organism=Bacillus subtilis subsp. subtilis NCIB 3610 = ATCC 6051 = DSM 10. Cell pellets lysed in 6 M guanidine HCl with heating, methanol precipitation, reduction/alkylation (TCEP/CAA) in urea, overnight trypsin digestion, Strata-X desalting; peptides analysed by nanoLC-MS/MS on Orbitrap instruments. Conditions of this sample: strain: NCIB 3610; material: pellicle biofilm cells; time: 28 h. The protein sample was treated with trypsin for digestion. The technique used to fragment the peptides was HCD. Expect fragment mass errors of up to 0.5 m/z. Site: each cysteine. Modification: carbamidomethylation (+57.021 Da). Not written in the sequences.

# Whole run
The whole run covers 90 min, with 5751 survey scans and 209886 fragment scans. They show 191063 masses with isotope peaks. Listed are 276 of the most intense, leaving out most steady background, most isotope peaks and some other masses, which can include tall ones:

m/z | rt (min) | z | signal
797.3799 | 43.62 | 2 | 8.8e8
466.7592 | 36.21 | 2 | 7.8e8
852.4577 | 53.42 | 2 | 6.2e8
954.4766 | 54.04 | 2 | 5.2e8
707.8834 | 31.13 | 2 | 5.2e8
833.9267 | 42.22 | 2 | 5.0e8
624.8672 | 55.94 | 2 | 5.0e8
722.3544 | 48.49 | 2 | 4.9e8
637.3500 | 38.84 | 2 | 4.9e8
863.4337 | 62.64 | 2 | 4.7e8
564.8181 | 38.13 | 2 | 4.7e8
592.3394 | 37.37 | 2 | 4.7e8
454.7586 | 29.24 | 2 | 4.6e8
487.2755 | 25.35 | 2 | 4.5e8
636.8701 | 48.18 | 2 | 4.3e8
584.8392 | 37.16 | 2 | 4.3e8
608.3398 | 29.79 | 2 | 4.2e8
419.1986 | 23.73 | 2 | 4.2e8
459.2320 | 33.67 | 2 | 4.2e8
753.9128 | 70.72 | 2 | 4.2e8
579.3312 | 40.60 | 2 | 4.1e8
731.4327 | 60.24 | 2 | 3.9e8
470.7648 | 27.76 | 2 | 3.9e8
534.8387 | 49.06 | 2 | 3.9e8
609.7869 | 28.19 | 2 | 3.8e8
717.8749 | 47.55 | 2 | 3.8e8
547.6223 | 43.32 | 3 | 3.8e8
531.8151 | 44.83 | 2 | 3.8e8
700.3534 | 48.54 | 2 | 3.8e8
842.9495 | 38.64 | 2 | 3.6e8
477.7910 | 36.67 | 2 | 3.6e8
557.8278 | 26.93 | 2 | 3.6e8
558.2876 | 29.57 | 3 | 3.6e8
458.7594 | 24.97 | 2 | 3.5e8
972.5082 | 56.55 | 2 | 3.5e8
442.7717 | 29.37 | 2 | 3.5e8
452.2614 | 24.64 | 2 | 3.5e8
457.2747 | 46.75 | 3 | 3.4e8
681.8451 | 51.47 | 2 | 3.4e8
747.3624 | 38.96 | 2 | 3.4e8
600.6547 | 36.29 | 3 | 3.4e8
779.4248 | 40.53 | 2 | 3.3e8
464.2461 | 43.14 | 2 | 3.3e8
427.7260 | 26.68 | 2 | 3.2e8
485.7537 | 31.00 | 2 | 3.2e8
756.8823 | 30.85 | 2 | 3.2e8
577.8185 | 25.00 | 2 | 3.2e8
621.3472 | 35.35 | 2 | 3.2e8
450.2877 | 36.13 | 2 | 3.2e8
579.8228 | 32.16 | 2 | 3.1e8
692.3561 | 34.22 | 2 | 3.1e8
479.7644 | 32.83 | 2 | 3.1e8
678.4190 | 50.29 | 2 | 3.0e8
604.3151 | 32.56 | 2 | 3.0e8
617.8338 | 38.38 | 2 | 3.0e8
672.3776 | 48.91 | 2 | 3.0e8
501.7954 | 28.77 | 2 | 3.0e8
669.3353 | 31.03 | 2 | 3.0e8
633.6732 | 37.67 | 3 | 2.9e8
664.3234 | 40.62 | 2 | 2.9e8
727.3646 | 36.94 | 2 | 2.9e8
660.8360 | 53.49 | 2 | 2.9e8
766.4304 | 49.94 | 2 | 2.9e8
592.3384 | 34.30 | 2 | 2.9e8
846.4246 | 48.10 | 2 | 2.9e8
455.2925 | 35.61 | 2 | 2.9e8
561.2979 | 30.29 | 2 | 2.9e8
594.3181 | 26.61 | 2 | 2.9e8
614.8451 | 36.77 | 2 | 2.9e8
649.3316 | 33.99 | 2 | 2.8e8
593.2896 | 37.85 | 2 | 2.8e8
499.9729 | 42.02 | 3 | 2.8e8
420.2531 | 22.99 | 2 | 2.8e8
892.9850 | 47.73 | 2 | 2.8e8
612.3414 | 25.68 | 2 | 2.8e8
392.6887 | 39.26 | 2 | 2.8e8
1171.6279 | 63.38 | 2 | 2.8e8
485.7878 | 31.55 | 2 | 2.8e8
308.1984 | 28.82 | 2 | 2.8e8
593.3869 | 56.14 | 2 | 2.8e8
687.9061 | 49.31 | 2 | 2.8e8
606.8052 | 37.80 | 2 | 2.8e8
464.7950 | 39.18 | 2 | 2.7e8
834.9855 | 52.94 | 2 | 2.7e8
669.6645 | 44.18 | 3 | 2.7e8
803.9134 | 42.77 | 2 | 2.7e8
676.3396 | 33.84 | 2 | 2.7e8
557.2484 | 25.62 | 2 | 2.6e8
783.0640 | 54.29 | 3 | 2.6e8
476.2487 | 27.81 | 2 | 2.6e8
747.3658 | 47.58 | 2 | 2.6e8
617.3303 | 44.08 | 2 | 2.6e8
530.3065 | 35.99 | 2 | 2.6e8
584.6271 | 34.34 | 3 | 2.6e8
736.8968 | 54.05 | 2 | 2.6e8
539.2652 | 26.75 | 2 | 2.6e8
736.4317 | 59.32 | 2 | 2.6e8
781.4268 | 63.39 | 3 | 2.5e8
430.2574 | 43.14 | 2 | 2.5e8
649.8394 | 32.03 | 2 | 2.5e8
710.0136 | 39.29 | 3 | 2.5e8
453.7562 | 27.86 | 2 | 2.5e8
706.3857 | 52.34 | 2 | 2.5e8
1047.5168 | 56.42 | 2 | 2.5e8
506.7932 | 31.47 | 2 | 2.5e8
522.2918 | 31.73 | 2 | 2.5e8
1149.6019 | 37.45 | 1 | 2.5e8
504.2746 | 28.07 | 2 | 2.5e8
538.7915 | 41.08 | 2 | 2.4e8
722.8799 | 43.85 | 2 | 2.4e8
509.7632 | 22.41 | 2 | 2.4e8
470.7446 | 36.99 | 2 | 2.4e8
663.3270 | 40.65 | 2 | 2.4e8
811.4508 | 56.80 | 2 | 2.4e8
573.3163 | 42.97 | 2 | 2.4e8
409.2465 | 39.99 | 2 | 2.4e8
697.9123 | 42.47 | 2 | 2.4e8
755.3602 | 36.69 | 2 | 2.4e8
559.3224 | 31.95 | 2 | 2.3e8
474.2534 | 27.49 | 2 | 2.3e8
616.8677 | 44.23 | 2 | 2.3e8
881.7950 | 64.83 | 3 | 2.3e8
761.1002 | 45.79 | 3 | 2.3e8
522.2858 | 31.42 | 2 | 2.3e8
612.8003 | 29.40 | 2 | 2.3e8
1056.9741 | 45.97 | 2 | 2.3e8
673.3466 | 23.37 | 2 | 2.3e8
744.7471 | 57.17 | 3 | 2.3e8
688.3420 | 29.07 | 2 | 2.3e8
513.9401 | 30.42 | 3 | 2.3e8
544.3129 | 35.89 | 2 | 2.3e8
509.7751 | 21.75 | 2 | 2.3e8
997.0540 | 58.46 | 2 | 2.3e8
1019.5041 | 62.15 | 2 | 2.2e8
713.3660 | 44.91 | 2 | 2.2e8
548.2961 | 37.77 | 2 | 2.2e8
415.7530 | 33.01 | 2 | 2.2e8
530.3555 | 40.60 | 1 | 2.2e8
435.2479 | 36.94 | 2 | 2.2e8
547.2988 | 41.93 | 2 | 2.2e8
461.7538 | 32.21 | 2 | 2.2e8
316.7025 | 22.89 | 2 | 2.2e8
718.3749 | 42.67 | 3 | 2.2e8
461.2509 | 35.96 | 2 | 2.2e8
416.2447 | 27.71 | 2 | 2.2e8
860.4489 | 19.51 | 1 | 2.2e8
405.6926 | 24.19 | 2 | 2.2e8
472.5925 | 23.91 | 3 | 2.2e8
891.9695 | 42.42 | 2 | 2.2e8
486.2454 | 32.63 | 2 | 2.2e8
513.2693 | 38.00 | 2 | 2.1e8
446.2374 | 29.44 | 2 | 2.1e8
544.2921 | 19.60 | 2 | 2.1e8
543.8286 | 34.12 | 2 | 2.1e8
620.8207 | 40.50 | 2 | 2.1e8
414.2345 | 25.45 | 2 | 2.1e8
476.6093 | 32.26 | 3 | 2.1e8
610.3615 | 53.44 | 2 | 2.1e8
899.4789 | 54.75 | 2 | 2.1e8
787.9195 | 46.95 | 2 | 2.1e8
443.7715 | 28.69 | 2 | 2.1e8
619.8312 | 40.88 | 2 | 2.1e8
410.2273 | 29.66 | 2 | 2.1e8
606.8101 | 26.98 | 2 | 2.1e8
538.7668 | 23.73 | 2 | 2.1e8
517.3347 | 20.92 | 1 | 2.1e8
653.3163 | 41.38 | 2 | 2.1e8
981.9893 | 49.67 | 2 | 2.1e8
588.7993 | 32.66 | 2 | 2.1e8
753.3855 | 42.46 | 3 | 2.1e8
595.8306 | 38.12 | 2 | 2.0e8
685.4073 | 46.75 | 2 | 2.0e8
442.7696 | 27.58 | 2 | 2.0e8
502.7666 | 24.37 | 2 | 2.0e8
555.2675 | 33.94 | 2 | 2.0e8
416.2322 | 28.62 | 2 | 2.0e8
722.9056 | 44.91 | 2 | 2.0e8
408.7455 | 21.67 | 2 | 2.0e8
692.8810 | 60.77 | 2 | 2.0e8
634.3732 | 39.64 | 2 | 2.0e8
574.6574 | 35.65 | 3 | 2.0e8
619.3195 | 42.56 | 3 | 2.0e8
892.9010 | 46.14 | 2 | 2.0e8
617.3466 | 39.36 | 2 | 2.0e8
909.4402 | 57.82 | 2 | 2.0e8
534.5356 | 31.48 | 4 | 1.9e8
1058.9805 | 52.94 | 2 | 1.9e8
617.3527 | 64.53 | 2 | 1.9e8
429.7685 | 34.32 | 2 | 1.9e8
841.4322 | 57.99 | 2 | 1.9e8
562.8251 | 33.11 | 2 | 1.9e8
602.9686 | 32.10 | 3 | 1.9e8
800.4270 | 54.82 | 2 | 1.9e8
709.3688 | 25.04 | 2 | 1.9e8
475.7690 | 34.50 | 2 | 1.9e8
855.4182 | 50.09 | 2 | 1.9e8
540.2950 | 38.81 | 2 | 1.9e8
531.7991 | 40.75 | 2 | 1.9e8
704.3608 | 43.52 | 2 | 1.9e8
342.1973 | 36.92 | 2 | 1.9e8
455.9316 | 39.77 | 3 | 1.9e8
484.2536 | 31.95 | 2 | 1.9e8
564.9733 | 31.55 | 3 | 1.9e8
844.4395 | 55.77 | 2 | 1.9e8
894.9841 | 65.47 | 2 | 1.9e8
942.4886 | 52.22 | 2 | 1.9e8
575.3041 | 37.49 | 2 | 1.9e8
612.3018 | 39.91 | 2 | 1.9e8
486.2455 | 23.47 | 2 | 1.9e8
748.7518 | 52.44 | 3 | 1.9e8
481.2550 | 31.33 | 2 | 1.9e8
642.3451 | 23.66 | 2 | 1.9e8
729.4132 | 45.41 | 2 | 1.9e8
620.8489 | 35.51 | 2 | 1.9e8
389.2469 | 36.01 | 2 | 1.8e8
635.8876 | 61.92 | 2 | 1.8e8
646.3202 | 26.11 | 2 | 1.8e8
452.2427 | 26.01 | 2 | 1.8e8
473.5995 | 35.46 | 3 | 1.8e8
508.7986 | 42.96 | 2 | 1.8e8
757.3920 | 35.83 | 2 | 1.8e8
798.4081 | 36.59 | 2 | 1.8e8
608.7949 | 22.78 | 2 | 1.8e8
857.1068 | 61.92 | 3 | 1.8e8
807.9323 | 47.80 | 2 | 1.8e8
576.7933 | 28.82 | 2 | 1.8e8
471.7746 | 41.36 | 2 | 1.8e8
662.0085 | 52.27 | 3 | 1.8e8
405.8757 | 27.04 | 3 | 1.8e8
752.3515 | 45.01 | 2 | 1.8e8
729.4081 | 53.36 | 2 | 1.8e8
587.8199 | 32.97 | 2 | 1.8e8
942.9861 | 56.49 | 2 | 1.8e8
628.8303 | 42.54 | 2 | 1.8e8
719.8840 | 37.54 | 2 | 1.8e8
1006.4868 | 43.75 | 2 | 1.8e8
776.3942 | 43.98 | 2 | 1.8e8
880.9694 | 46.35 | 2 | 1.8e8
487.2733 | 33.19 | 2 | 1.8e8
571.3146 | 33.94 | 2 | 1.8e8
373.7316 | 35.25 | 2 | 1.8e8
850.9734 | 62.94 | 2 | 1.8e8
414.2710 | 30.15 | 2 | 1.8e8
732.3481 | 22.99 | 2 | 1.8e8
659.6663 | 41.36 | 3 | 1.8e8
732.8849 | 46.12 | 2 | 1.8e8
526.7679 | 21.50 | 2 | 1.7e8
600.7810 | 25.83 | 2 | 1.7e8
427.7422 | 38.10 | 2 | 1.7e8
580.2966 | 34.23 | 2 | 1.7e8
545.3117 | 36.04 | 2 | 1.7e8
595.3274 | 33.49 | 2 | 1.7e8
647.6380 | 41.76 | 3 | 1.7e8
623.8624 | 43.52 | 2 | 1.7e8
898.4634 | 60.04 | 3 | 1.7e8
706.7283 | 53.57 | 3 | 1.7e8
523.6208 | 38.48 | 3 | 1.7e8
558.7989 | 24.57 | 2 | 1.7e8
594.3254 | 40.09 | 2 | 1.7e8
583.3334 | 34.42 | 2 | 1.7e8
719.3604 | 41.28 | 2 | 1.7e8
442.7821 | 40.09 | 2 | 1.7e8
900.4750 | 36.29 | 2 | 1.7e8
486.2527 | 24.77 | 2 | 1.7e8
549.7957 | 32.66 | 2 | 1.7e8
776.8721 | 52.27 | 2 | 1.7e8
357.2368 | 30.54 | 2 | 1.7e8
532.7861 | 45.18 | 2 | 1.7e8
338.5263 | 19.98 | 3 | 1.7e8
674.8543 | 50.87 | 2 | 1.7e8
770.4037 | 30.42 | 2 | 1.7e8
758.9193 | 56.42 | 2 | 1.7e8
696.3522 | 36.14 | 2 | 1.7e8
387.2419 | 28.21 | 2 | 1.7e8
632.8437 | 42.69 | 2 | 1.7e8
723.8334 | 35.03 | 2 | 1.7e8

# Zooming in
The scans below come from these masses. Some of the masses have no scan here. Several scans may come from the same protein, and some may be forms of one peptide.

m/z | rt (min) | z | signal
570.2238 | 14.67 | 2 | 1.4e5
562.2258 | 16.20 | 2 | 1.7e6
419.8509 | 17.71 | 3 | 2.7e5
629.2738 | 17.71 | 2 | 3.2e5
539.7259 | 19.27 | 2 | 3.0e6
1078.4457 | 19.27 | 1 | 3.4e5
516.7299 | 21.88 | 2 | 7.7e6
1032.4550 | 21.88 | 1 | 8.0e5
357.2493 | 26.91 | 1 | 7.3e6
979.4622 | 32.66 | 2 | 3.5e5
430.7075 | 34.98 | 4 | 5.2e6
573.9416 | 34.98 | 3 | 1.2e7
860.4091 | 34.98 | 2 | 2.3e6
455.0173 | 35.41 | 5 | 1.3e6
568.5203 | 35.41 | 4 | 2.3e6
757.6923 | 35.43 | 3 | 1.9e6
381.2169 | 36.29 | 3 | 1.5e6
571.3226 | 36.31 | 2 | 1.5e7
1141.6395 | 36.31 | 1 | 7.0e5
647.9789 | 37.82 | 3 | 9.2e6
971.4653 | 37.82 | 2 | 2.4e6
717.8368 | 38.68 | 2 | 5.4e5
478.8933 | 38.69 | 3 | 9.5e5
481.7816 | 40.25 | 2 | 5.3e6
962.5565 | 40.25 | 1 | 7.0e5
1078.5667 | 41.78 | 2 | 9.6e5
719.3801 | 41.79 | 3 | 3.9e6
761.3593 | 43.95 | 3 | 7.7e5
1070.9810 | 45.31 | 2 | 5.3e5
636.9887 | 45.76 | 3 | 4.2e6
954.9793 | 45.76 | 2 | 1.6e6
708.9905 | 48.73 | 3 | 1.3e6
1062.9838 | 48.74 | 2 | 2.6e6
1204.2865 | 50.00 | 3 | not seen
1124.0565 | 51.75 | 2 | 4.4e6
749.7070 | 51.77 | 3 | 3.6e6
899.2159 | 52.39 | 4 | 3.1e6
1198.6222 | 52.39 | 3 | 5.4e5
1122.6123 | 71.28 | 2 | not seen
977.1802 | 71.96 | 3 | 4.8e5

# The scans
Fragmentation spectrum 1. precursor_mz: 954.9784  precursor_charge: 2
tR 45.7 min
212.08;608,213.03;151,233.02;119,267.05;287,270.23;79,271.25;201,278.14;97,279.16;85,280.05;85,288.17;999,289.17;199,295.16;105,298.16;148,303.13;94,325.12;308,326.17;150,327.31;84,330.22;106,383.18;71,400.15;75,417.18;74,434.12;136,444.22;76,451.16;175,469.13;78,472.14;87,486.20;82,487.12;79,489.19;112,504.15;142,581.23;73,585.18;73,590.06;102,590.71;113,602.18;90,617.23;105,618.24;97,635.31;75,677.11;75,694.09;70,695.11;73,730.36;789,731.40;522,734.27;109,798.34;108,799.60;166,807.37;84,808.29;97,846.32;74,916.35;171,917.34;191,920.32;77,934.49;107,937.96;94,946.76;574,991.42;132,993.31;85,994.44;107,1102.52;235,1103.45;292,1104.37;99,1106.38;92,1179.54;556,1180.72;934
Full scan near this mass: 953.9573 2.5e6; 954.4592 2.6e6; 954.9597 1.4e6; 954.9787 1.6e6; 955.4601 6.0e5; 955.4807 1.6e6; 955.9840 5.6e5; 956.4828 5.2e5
Peak identities:
- a2, 267.05
- y2-H2O, 270.23
- y2, 288.17
- b2, 295.16
- y3-NH3, 400.15
- y3, 417.18
- b3-NH3, 434.12
- b3, 451.16
- y4-H2O, 486.20
- y4, 504.15
- y5, 617.23
- b5-NH3, 677.11
- y6, 730.36
- b6, 807.37
- b7-H2O, 846.32
- y8, 916.35
- precursor-NH3(2+), 946.76
- b8, 993.31
- y10, 1102.52
- b10, 1179.54
Candidate peptides:
#1 MYRENIGEADILSELR, probability 99%

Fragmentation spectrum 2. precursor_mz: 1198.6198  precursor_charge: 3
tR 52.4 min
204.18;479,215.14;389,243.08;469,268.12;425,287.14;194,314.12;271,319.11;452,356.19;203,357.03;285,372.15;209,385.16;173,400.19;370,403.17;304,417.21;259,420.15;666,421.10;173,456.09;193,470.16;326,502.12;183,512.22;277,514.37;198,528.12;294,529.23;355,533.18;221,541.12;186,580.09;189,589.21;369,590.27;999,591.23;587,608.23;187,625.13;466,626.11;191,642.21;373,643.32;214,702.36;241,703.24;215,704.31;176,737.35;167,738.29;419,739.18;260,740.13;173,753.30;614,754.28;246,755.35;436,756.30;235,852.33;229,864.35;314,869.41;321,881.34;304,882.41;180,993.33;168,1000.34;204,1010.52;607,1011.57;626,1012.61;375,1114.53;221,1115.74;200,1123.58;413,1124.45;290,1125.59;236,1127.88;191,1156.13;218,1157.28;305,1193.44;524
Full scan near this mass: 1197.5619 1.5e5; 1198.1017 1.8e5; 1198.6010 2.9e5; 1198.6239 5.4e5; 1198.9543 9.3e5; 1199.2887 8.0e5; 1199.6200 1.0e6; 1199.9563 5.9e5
Peak identities:
- y2, 204.18
- b2, 215.14
- b3-H2O, 268.12
- y3, 319.11
- a4, 372.15
- b4, 400.19
- y4, 420.15
- y4 M+1, 421.10
- b5, 528.12
- y5, 533.18
- y6, 590.27
- b6, 642.21
- b7-H2O, 737.35
- b7-NH3, 738.29
- b7-NH3 M+1, 739.18
- y7, 753.30
- y7 M+1, 754.28
- b7, 755.35
- b7 M+1, 756.30
- b8-NH3, 869.41
- y8, 881.34
- y8 M+1, 882.41
- y9, 1010.52
- y18(2+), 1011.57
- y10, 1123.58
- y10 M+1, 1124.45
- y21(2+), 1156.13
Candidate peptides:
#1 LTANQNLMIANVSSDKKEEISALIEQYGLTDGK, probability 99%

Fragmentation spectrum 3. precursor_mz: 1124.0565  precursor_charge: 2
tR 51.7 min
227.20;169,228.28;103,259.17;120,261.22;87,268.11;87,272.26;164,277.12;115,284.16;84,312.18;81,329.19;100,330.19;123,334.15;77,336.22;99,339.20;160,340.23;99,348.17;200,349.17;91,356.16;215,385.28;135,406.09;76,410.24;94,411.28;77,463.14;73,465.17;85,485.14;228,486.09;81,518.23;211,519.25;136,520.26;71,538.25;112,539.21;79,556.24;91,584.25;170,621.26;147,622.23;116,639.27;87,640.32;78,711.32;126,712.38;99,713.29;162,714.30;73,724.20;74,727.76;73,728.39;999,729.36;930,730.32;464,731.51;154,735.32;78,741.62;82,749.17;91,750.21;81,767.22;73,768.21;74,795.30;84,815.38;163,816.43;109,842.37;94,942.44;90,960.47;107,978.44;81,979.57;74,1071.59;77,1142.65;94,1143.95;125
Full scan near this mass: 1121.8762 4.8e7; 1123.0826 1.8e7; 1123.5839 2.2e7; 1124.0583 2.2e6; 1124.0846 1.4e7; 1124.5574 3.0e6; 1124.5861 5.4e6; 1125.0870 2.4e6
Peak identities:
- y2, 272.26
- b4, 329.19
- y3, 385.28
- b8-H2O, 795.30
- y7, 815.38
- y7 M+1, 816.43
- y8, 978.44
Candidate peptides:
#1 VAGTPEEEVEPMYGPLYLPR, probability 90%

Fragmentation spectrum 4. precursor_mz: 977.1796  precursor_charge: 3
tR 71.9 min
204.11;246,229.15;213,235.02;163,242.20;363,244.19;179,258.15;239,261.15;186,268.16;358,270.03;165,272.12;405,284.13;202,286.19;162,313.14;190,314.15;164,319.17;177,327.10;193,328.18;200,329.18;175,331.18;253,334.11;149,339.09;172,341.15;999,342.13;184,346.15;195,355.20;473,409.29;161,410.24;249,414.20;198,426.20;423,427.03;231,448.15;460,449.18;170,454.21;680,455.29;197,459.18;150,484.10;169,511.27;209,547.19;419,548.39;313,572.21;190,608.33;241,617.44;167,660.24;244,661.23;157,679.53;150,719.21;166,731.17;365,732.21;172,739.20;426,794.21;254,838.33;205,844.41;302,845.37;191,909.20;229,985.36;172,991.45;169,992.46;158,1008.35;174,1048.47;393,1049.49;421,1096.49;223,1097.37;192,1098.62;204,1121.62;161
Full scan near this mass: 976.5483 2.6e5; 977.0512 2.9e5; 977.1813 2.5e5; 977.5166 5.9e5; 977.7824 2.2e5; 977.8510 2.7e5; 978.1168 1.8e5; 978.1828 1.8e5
Peak identities:
- y2, 204.11
- b3, 284.13
- y3, 319.17
- b4, 355.20
- y4, 448.15
- y4 M+1, 449.18
- b5, 454.21
- b5 M+1, 455.29
- y5, 547.19
- y6, 660.24
- y7, 731.17
- y7 M+1, 732.21
- y8, 844.41
- y8 M+1, 845.37
- y9, 991.45
- y10, 1048.47
- a11, 1049.49
Candidate peptides:
#1 IGIAVPPSNDIDVFSQDLGFIAIVEDGK, probability 90%

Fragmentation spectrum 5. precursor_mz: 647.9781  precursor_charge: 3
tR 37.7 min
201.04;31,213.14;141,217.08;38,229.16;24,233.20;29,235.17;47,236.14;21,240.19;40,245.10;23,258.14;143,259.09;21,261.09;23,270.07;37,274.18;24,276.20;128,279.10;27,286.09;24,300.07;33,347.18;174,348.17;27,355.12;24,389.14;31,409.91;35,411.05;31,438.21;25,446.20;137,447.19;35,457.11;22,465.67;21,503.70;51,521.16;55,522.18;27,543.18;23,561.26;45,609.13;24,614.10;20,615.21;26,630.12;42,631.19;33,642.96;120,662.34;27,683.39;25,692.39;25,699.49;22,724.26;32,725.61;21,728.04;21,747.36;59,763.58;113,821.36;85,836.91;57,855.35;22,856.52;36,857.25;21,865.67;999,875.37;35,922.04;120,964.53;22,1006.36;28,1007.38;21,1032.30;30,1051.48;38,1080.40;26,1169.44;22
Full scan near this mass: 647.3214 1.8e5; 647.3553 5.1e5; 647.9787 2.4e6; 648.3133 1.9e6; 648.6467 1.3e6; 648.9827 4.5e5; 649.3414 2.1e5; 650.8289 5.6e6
Peak identities:
- b2, 213.14
- y2-H2O, 258.14
- b3, 270.07
- y2, 276.20
- y3, 347.18
- y4, 446.20
- y4 M+1, 447.19
- y5, 561.26
- y11(2+), 683.39
- y6, 724.26
- y12(2+), 763.58
- y13(2+), 836.91
- y7, 855.35
- y14(2+), 865.67
- y15(2+), 922.04
Candidate peptides:
#1 VIGFCRPEQMYDVAEK, probability 99%

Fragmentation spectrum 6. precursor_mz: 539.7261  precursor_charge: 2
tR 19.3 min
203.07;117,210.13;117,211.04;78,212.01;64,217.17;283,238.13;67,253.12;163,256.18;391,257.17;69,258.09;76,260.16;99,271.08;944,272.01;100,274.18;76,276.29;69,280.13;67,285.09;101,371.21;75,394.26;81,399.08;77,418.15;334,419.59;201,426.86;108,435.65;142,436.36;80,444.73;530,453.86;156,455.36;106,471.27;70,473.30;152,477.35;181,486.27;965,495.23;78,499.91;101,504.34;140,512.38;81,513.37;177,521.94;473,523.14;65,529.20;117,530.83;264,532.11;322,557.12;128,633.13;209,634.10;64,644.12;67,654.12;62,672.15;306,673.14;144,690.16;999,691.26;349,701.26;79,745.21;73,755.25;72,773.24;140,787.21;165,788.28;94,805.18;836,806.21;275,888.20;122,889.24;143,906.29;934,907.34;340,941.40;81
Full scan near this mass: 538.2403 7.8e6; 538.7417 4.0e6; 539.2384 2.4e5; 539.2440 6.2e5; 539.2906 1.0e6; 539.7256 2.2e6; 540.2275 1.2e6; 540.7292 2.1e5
Peak identities:
- y2, 271.08
- b3, 274.18
- b4-H2O, 371.21
- y3, 418.15
- y8(2+), 453.86
- b9(2+), 473.30
- y9-H2O(2+), 495.23
- y9(2+), 504.34
- b6-H2O, 529.20
- precursor-H2O(2+), 530.83
- y4, 532.11
- y5, 633.13
- y5 M+1, 634.10
- b7-NH3, 644.12
- y6, 690.16
- y6 M+1, 691.26
- y7-H2O, 787.21
- y7-H2O M+1, 788.28
- y7, 805.18
- y7 M+1, 806.21
- y8-NH3, 889.24
- y8, 906.29
- y8 M+1, 907.34
Candidate peptides:
#1 ATTDGTNFHD, probability 99%

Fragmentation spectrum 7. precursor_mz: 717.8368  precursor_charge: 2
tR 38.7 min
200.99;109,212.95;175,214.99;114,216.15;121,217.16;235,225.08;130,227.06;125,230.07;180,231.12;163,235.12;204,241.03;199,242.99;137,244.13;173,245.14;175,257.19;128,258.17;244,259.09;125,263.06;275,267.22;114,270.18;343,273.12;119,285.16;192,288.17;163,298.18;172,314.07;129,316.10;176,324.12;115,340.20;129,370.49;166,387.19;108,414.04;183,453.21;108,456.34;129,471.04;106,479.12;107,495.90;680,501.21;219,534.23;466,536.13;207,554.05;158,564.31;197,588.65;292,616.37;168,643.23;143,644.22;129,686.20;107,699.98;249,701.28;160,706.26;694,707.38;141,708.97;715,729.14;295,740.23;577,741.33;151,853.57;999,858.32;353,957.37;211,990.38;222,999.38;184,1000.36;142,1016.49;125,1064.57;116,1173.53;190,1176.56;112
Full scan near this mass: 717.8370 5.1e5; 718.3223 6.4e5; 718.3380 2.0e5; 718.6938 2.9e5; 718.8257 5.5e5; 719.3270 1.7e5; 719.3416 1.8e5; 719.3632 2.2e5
Peak identities:
- b2-H2O, 241.03
- y2-H2O, 270.18
- y2, 288.17
- b3, 316.10
- y3, 387.19
- y8(2+), 495.90
- y4, 534.23
- a5, 554.05
- y10(2+), 588.65
- y6, 706.26
- y6 M+1, 707.38
- precursor-H2O(2+), 708.97
- b6, 729.14
- y7, 853.57
- y8, 990.38
- y10, 1176.56
Candidate peptides:
#1 EEGEHFGDFVIR, probability 99%

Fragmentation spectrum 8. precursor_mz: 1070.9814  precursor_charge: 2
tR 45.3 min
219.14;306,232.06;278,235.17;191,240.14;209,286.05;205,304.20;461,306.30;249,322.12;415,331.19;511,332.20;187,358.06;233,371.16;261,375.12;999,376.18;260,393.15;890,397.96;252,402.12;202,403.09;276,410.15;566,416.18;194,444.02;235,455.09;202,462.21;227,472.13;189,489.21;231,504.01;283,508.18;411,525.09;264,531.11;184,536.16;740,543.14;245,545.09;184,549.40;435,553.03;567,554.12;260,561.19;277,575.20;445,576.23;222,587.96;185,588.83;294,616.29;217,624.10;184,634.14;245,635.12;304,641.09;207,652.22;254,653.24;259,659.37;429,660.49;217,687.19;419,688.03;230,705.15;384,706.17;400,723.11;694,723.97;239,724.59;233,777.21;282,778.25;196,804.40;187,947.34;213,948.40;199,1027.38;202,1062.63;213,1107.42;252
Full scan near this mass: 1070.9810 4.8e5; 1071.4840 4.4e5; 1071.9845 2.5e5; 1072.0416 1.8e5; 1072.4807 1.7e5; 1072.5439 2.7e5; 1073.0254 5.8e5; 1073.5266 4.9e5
Peak identities:
- y2-H2O, 286.05
- y2, 304.20
- b3, 322.12
- y3-NH3, 358.06
- y3, 375.12
- y3 M+1, 376.18
- b4, 393.15
- y4, 504.01
- a5, 525.09
- b5, 553.03
- b5 M+1, 554.12
- y5, 575.20
- y5 M+1, 576.23
- a6, 624.10
- b6-H2O, 634.14
- b6, 652.22
- y12(2+), 653.24
- b7-H2O, 705.15
- y6, 706.17
- b7, 723.11
- b7 M+1, 723.97
- y7, 777.21
- y9, 947.34
- y19(2+), 1027.38
- y10, 1107.42
Candidate peptides:
#1 SSM(+15.99)ACVALPTCGLAMAEAER, probability 99%

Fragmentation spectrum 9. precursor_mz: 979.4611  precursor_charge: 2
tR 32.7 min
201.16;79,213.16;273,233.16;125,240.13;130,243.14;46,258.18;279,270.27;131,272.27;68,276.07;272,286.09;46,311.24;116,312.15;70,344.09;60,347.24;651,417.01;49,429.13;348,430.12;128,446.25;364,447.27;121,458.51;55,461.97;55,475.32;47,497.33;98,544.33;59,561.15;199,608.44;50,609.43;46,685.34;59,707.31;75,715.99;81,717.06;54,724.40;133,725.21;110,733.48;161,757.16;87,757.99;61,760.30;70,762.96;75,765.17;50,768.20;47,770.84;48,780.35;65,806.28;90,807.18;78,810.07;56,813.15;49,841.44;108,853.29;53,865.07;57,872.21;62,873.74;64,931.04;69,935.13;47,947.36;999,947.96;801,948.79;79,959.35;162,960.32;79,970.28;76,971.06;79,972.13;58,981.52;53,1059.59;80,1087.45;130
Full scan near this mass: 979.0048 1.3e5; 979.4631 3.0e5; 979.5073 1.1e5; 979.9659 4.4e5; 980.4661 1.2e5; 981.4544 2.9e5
Relative to scan 5, the neutral mass is about 16.00 Da heavier. The peaks in common include that scan's b2, b3, y2, y3, y4, y5 and y6.
Peak identities:
- b2, 213.16
- y2-H2O, 258.18
- b3, 270.27
- y2, 276.07
- y3, 347.24
- y4-NH3, 429.13
- y4-NH3 M+1, 430.12
- y4, 446.25
- y4 M+1, 447.27
- y5, 561.15
- y6-NH3, 707.31
- y6, 724.40
- b6, 733.48
- b12(2+), 757.16
- b13(2+), 806.28
- y7-H2O, 853.29
- b8, 959.35
- b8 M+1, 960.32
- y8-H2O, 981.52
- a9, 1059.59
- b9, 1087.45
Candidate peptides:
#1 VIGFCRPEQM(+15.99)YDVAEK, probability 99%

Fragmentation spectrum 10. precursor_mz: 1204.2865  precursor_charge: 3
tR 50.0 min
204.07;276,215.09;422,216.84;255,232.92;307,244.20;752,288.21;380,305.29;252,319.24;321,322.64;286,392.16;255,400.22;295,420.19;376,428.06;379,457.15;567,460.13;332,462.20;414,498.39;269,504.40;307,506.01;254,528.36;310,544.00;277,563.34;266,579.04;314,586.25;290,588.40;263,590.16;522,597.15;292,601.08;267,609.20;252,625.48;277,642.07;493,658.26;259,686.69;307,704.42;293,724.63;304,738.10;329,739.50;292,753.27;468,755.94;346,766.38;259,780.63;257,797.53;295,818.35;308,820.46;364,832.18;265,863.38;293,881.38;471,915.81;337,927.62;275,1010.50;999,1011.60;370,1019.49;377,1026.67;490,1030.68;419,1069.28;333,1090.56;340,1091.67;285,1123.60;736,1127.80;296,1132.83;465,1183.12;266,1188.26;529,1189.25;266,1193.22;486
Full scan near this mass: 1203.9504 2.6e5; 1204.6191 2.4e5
Peak identities:
- y2, 204.07
- b2, 215.09
- y3, 319.24
- b4, 400.22
- y4, 420.19
- y9(2+), 506.01
- b5, 528.36
- y6, 590.16
- b20(3+), 739.50
- y7, 753.27
- y8-H2O, 863.38
- y8, 881.38
- y9, 1010.50
- b28(3+), 1026.67
- y19(2+), 1069.28
- y10, 1123.60
- y31(3+), 1132.83
Candidate peptides:
#1 LTANQNLM(+15.99)IANVSSDKKEEISALIEQYGLTDGK at M+1, probability 85%

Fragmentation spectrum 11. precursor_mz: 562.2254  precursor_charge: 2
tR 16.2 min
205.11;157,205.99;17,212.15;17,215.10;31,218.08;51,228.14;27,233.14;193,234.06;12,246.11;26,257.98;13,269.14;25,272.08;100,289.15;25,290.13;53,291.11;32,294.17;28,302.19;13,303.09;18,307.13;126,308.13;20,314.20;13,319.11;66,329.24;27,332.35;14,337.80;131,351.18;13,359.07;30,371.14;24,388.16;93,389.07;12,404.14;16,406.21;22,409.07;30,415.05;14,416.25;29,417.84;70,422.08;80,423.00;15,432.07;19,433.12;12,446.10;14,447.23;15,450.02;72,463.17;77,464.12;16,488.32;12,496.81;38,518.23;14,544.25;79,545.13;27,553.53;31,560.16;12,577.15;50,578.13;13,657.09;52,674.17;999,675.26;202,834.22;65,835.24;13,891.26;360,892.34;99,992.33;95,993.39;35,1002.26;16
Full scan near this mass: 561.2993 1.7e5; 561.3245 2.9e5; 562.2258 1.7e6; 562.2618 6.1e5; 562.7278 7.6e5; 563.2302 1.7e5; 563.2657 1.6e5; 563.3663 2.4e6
Peak identities:
- a2, 205.11
- b2-H2O, 215.10
- y2-H2O, 228.14
- b2, 233.14
- y2, 246.11
- b3-H2O, 272.08
- y5(2+), 289.15
- b3, 290.13
- y6(2+), 337.80
- y3-H2O, 388.16
- y3, 406.21
- a4, 422.08
- b4, 450.02
- y4, 463.17
- y4 M+1, 464.12
- y9(2+), 496.81
- y5, 577.15
- y5 M+1, 578.13
- y6-NH3, 657.09
- y6, 674.17
- y6 M+1, 675.26
- y7, 834.22
- y7 M+1, 835.24
- y8, 891.26
- y8 M+1, 892.34
- y9, 992.33
- y9 M+1, 993.39
Candidate peptides:
#1 MTGCPNGCAR, probability 99%

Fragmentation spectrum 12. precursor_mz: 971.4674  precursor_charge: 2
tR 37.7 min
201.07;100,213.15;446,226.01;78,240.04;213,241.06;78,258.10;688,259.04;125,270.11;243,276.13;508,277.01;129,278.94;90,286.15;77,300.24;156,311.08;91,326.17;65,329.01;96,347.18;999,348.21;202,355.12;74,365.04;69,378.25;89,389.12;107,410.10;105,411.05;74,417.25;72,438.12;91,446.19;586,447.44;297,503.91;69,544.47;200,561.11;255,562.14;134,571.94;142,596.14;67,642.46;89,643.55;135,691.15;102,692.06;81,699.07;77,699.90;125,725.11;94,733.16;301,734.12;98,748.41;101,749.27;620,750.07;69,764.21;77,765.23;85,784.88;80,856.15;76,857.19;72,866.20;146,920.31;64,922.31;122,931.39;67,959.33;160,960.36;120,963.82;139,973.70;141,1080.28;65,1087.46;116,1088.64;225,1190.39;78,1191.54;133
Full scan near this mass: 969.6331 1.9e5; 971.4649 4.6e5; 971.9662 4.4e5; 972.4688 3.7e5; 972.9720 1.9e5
Same neutral mass as scan 5, at another charge and at about the same time. Recurring here: that scan's b2, b3, y2, y3, y4 and y5.
Peak identities:
- b2, 213.15
- y2-H2O, 258.10
- b3, 270.11
- y2, 276.13
- y3, 347.18
- a4, 389.12
- b4, 417.25
- y4, 446.19
- y5, 561.11
- b6, 733.16
- b6 M+1, 734.12
- b12(2+), 749.27
- a8, 931.39
- b8, 959.33
- b8 M+1, 960.36
- b9, 1087.46
Candidate peptides:
#1 VIGFCRPEQMYDVAEK, probability 99%

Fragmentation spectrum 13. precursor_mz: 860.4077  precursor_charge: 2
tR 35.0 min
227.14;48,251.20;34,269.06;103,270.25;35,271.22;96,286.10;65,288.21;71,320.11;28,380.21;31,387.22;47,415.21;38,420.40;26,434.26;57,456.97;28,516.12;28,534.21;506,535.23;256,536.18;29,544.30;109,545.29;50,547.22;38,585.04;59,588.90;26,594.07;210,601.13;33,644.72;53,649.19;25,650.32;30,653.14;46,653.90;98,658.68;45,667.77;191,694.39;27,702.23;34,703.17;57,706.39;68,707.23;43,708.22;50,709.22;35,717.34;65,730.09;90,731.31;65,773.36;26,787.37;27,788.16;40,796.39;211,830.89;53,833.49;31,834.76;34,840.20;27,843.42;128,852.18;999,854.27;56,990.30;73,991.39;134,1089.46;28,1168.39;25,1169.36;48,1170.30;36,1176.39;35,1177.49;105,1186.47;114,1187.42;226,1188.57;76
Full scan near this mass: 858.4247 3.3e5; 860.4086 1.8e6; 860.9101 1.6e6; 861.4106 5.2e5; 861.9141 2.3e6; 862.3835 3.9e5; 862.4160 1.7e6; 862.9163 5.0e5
Against scan 7, this peptide measures about 285.14 Da heavier. The peaks in common include scan 7's y2, y4 and y6. Moved by the same mass: scan 7's b3 to 601.13 (b5 here).
Peak identities:
- b2-NH3, 269.06
- y2-NH3, 271.22
- b2, 286.10
- y2, 288.21
- b3, 415.21
- y4, 534.21
- b4, 544.30
- b4 M+1, 545.29
- b10(2+), 594.07
- b5, 601.13
- a6, 702.23
- y6, 706.39
- b6, 730.09
- b10-H2O, 1168.39
- b10-NH3, 1169.36
- b10-NH3 M+1, 1170.30
- b10, 1186.47
Candidate peptides:
#1 EREEGEHFGDFVIR, probability 99%

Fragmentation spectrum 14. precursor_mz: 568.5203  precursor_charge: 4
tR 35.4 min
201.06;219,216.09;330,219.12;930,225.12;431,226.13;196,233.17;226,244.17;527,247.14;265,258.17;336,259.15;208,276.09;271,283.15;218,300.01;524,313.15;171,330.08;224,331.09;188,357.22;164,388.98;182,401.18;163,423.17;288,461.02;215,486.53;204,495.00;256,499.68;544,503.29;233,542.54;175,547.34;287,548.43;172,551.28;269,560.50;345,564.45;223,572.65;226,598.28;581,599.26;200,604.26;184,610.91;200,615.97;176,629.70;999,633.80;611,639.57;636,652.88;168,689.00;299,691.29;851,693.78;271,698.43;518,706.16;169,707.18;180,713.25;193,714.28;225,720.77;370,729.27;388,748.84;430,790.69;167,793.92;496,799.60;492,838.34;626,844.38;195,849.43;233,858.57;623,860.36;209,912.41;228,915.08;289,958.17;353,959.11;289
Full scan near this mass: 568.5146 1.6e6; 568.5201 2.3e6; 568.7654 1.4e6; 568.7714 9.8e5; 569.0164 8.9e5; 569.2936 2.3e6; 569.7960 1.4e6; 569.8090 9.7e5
Peak identities:
- b3, 357.22
- y4, 461.02
- y12(3+), 486.53
- y5, 598.28
- y5 M+1, 599.26
- y10(2+), 629.70
- y6, 713.25
- y12(2+), 729.27
- y7, 860.36
- y16(2+), 958.17
Candidate peptides:
#1 LGWSLEEAKPYHFDHNGDR, probability 99%

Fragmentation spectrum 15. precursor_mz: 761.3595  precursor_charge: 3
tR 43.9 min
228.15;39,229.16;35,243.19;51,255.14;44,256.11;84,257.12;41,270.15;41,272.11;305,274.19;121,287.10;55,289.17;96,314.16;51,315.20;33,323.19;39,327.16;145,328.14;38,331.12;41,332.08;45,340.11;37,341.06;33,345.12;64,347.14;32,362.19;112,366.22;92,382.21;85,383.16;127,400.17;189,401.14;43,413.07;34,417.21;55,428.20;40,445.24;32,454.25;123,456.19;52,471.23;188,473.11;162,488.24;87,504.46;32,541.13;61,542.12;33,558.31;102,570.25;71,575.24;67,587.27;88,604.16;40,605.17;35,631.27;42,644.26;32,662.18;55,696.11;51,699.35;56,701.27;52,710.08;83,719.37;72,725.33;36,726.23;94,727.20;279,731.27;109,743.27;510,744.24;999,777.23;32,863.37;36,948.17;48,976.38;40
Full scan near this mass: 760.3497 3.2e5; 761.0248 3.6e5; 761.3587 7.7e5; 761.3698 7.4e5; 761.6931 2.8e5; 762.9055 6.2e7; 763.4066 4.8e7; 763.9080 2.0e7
Peak identities: none made
Candidate peptides: no peptide assigned

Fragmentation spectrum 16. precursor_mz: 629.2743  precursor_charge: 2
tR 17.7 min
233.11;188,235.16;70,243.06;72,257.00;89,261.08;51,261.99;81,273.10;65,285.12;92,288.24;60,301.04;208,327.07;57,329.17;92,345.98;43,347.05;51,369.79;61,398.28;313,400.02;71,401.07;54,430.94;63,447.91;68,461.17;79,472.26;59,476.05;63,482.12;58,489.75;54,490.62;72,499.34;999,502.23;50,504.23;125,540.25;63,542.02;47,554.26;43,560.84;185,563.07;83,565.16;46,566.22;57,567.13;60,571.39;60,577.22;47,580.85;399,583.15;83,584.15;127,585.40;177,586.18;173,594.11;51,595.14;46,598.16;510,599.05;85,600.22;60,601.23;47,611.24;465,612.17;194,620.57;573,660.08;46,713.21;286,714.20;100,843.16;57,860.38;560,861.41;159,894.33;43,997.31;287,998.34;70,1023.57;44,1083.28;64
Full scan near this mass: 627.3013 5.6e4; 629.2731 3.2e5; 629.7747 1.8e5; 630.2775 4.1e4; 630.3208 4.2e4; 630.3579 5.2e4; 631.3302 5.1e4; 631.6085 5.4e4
Relative to scan 14, the neutral mass is about 1013.52 Da lighter. Recurring here: scan 14's y4, y5, y6 and y7.
Peak identities:
- a2, 233.11
- b2-H2O, 243.06
- b2, 261.08
- y2-NH3, 273.10
- y3-H2O, 329.17
- y3, 347.05
- b3, 398.28
- y4, 461.17
- y8(2+), 499.34
- y9(2+), 580.85
- y5, 598.16
- y5 M+1, 599.05
- precursor-H2O(2+), 620.57
- b5, 660.08
- y6, 713.21
- y6 M+1, 714.20
- y7, 860.38
- y7 M+1, 861.41
- b7-NH3, 894.33
- y8, 997.31
- y8 M+1, 998.34
- b9, 1083.28
Candidate peptides:
#1 PYHFDHNGDR, probability 99%

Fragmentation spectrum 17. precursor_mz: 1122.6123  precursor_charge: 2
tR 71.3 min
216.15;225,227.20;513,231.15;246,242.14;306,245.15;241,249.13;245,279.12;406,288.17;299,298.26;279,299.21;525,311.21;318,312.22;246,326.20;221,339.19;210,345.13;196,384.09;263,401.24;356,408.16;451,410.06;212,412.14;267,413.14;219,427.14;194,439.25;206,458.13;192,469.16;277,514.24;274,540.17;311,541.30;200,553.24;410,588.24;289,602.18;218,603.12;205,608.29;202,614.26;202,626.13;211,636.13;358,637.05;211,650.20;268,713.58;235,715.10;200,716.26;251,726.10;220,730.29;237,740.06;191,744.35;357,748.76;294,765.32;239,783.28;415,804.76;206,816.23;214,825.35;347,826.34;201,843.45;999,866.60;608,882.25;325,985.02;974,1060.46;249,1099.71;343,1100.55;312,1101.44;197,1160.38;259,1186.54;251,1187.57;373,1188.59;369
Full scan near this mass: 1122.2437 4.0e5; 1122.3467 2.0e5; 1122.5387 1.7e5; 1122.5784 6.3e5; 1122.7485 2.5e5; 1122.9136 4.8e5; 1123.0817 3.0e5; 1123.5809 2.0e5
Peak identities:
- a2, 249.13
- y2, 288.17
- y3, 345.13
- y5 or b5, 588.24
- y12(2+) or b12(2+), 715.10
- y7 or b7, 816.23
- y17(2+), 985.02
- b10, 1186.54
- y10, 1187.57
Candidate peptides:
#1 YLPTLLDKIEEIIDENGLR, probability 90%

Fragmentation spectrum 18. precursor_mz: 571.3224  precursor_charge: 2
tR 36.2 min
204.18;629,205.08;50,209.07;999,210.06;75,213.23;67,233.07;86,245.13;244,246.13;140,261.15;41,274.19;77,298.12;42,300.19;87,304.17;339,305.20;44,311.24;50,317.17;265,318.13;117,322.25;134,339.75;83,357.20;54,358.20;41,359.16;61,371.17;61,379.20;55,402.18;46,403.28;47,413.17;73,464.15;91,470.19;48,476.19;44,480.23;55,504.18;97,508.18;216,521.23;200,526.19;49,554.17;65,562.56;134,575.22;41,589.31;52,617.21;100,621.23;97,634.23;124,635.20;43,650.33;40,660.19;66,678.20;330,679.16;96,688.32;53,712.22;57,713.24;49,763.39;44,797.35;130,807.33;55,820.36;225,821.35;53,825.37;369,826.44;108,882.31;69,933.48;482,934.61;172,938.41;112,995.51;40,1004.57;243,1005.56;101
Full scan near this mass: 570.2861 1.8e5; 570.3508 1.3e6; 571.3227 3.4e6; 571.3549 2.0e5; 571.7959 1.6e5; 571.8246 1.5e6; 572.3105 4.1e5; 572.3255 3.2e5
Peak identities:
- y2, 204.18
- b2, 209.07
- y5(2+), 261.15
- y3-NH3, 300.19
- b3-H2O, 304.17
- y3, 317.17
- b3, 322.25
- b7(2+), 339.75
- b4, 379.20
- y4, 464.15
- a5, 480.23
- y5-NH3, 504.18
- b5, 508.18
- y5, 521.23
- precursor-H2O(2+), 562.56
- y6-NH3, 617.21
- b6, 621.23
- y6, 634.23
- y6 M+1, 635.20
- a7, 650.33
- b7-H2O, 660.19
- b7, 678.20
- b7 M+1, 679.16
- y7, 763.39
- a8, 797.35
- b8-H2O, 807.33
- y8, 820.36
- y8 M+1, 821.35
- b8, 825.37
- b8 M+1, 826.44
- y9, 933.48
- y9 M+1, 934.61
- b9, 938.41
- b10, 995.51
- y10, 1004.57
- y10 M+1, 1005.56
Candidate peptides:
#1 HALGEIGFIGK, probability 99%

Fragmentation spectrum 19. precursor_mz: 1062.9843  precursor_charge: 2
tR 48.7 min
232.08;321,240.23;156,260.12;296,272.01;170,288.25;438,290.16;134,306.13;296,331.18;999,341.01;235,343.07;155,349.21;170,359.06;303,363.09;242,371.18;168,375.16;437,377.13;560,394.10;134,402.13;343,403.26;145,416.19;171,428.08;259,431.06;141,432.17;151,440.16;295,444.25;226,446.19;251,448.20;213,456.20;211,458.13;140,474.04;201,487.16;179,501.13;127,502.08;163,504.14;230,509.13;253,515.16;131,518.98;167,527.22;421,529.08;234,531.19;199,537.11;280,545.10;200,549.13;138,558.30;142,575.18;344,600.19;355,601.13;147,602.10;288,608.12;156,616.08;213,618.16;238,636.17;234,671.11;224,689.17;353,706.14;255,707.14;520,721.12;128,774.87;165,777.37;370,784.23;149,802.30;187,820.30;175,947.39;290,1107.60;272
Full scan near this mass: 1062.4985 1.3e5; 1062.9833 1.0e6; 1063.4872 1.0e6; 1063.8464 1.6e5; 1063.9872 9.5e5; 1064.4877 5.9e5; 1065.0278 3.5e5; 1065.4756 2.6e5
Compared with scan 8, this peptide measures about 15.99 Da lighter. Shared peaks include scan 8's y3, y4, y5, y6, y7, y9 and y10. Shifted by that mass: that scan's b3 to 306.13, b4 to 377.13, b5 to 537.11, b6 to 636.17, b7 to 707.14.
Peak identities:
- b3, 306.13
- a4, 349.21
- b4-H2O, 359.06
- y3, 375.16
- b4, 377.13
- y4-NH3, 487.16
- y4, 504.14
- a5, 509.13
- b5-H2O, 518.98
- b5, 537.11
- y5-NH3, 558.30
- y5, 575.18
- a6, 608.12
- b6-H2O, 618.16
- b6, 636.17
- b7-H2O, 689.17
- y6, 706.14
- b7, 707.14
- y7, 777.37
- b8-H2O, 802.30
- b8, 820.30
- y9, 947.39
- y10, 1107.60
Candidate peptides:
#1 SSMACVALPTCGLAMAEAER, probability 99%

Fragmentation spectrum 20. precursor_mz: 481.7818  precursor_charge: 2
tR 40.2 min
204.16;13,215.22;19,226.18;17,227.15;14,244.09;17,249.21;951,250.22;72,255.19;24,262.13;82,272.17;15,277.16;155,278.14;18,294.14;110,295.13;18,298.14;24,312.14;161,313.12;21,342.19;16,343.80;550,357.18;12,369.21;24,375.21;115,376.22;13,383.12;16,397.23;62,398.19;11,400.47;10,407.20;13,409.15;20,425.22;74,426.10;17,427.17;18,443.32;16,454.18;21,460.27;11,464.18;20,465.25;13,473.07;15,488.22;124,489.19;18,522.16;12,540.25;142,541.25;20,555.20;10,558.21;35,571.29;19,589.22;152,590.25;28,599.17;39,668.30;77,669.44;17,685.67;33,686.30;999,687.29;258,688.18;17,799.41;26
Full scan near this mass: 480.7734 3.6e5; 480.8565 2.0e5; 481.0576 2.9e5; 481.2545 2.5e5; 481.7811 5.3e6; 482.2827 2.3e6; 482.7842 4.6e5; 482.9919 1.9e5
Peak identities:
- a2, 249.21
- y2, 262.13
- b2, 277.16
- y6(2+), 343.80
- y3, 375.21
- y3 M+1, 376.22
- y4, 488.22
- y4 M+1, 489.19
- y5, 589.22
- y5 M+1, 590.25
- y6-H2O, 668.30
- y6-H2O M+1, 669.44
- y6, 686.30
- y6 M+1, 687.29
- y7, 799.41
Candidate peptides:
#1 YLPTLLDK, probability 99%

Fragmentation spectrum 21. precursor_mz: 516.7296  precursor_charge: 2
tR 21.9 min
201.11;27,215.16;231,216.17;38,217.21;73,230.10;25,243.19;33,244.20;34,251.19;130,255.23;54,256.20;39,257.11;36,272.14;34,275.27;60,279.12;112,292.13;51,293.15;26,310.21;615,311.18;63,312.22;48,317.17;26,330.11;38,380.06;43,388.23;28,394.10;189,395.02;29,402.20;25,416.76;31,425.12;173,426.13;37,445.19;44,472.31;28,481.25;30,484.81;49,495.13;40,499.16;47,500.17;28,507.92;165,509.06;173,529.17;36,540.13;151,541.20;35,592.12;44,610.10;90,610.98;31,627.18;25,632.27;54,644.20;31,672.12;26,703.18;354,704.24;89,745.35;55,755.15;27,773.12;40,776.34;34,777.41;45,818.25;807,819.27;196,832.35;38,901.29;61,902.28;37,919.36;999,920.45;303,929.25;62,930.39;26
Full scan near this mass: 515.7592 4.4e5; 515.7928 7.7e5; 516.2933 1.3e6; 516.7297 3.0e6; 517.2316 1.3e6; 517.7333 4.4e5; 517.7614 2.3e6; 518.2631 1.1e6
Peak identities:
- b2, 215.16
- y2-H2O, 292.13
- y2, 310.21
- b3, 330.11
- y3, 425.12
- y3 M+1, 426.13
- precursor-H2O(2+), 507.92
- y4, 540.13
- y4 M+1, 541.20
- y5, 703.18
- y5 M+1, 704.24
- y6, 818.25
- y6 M+1, 819.27
- y7-H2O, 901.29
- y7, 919.36
- y7 M+1, 920.45
Candidate peptides:
#1 ITDYDDYK, probability 99%

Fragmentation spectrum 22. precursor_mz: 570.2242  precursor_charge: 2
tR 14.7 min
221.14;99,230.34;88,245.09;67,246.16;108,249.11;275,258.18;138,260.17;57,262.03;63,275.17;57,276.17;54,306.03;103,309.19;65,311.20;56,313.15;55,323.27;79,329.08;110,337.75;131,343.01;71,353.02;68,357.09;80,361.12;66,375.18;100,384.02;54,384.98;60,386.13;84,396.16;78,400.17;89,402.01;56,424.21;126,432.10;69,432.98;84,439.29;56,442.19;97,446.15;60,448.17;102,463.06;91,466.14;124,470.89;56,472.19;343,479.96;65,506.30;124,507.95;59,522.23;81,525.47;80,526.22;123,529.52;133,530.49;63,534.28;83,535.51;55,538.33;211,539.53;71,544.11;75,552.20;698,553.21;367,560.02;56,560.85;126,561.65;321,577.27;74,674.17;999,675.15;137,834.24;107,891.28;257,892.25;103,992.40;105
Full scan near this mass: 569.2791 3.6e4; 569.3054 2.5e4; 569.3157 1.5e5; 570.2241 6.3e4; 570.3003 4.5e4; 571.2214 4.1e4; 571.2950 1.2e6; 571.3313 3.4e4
Compared with scan 11, the neutral mass is about 16.00 Da heavier. Shared peaks include scan 11's y2, y4, y5, y6, y6(2+), y7, y8 and y9. Shifted by that mass: scan 11's b2 to 249.11, b3 to 306.03, b4 to 466.14.
Peak identities:
- a2, 221.14
- y2, 246.16
- b2, 249.11
- b3, 306.03
- y6(2+), 337.75
- b4-H2O, 448.17
- y4, 463.06
- b4, 466.14
- precursor-H2O(2+), 561.65
- y5, 577.27
- y6, 674.17
- y6 M+1, 675.15
- y7, 834.24
- y8, 891.28
- y8 M+1, 892.25
- y9, 992.40
Candidate peptides:
#1 M(+15.99)TGCPNGCAR, probability 99%

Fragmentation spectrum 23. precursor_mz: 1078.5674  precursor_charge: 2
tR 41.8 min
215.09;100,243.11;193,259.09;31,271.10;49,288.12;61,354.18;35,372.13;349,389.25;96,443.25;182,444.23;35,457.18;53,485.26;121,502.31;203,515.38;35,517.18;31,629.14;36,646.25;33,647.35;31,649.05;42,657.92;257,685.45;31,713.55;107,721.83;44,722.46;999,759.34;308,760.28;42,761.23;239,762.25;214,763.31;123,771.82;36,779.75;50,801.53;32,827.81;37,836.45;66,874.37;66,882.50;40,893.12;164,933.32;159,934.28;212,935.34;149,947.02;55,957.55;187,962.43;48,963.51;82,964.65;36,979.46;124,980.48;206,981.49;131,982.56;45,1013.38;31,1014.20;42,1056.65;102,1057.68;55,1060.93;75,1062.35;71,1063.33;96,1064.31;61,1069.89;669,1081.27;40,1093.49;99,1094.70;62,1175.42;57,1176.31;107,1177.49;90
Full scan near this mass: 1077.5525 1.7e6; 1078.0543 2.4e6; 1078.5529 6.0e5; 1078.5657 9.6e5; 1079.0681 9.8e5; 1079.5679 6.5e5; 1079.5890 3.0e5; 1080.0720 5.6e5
Peak identities:
- a2, 215.09
- b2, 243.11
- y2-NH3, 271.10
- y2, 288.12
- b3-H2O, 354.18
- b3, 372.13
- y3, 389.25
- a4, 457.18
- b4, 485.26
- y4, 502.31
- y11(2+), 657.92
- a6, 685.45
- y12-H2O(2+) or b6, 713.55
- y12(2+), 722.46
- y6, 759.34
- y6 M+1, 760.28
- y14(2+), 836.45
- y7, 874.37
- y15(2+), 893.12
- y16(2+), 957.55
- b9, 1013.38
- precursor-H2O(2+), 1069.89
Candidate peptides:
#1 IEEIIDENGLRDQEITIR, probability 99%

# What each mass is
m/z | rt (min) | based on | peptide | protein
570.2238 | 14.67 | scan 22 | M(+15.99)TGCPNGCAR | cysI
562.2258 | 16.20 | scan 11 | MTGCPNGCAR | cysI
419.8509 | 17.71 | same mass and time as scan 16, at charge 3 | PYHFDHNGDR | cysI
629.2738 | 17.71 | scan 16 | PYHFDHNGDR | cysI
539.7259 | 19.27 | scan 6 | ATTDGTNFHD | cysI
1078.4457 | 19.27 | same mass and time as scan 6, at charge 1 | ATTDGTNFHD | cysI
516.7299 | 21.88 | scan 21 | ITDYDDYK | cysI
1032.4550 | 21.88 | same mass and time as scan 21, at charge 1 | ITDYDDYK | cysI
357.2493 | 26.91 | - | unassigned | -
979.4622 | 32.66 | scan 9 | VIGFCRPEQM(+15.99)YDVAEK | cysI
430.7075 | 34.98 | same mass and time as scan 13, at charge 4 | EREEGEHFGDFVIR | cysI
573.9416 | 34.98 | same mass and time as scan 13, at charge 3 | EREEGEHFGDFVIR | cysI
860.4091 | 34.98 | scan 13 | EREEGEHFGDFVIR | cysI
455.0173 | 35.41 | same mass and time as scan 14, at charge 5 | LGWSLEEAKPYHFDHNGDR | cysI
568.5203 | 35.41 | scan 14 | LGWSLEEAKPYHFDHNGDR | cysI
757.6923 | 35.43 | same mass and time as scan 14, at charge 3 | LGWSLEEAKPYHFDHNGDR | cysI
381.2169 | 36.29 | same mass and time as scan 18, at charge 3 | HALGEIGFIGK | cysI
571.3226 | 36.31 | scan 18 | HALGEIGFIGK | cysI
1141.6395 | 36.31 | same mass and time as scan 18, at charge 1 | HALGEIGFIGK | cysI
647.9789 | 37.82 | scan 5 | VIGFCRPEQMYDVAEK | cysI
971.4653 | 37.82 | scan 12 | VIGFCRPEQMYDVAEK | cysI
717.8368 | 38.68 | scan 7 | EEGEHFGDFVIR | cysI
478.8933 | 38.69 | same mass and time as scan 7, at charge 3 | EEGEHFGDFVIR | cysI
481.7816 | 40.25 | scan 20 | YLPTLLDK | cysI
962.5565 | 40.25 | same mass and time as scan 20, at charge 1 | YLPTLLDK | cysI
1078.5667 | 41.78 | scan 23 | IEEIIDENGLRDQEITIR | cysI
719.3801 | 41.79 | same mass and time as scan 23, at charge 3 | IEEIIDENGLRDQEITIR | cysI
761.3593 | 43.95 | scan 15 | unassigned | -
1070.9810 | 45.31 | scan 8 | SSM(+15.99)ACVALPTCGLAMAEAER | cysI
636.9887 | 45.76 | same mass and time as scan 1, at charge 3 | MYRENIGEADILSELR | cysI
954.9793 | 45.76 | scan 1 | MYRENIGEADILSELR | cysI
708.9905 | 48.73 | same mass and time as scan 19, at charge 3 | SSMACVALPTCGLAMAEAER | cysI
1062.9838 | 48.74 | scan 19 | SSMACVALPTCGLAMAEAER | cysI
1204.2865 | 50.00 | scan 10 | LTANQNLM(+15.99)IANVSSDKKEEISALIEQYGLTDGK at M+1 | cysI
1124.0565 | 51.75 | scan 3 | VAGTPEEEVEPMYGPLYLPR | cysI
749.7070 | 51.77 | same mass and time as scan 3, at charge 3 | VAGTPEEEVEPMYGPLYLPR | cysI
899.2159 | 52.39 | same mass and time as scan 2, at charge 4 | LTANQNLMIANVSSDKKEEISALIEQYGLTDGK | cysI
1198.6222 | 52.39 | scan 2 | LTANQNLMIANVSSDKKEEISALIEQYGLTDGK | cysI
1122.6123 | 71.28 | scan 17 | YLPTLLDKIEEIIDENGLR | cysI
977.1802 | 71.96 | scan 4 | IGIAVPPSNDIDVFSQDLGFIAIVEDGK | cysI

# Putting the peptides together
- Scans 1, 2, 3, 4, 5, 6, 7, 8, 9, 10, 11, 12, 13, 14, 16, 17, 18, 19, 20, 21, 22 and 23: 17 peptides of Sulfite reductase [NADPH] hemoprotein beta-component (cysI, O32213). These scans cover residues 195-214, 218-245, 273-288, 327-345, 367-374, 392-424, 432-498, 519-534, 543-556 and 562-571 of its 571 residues.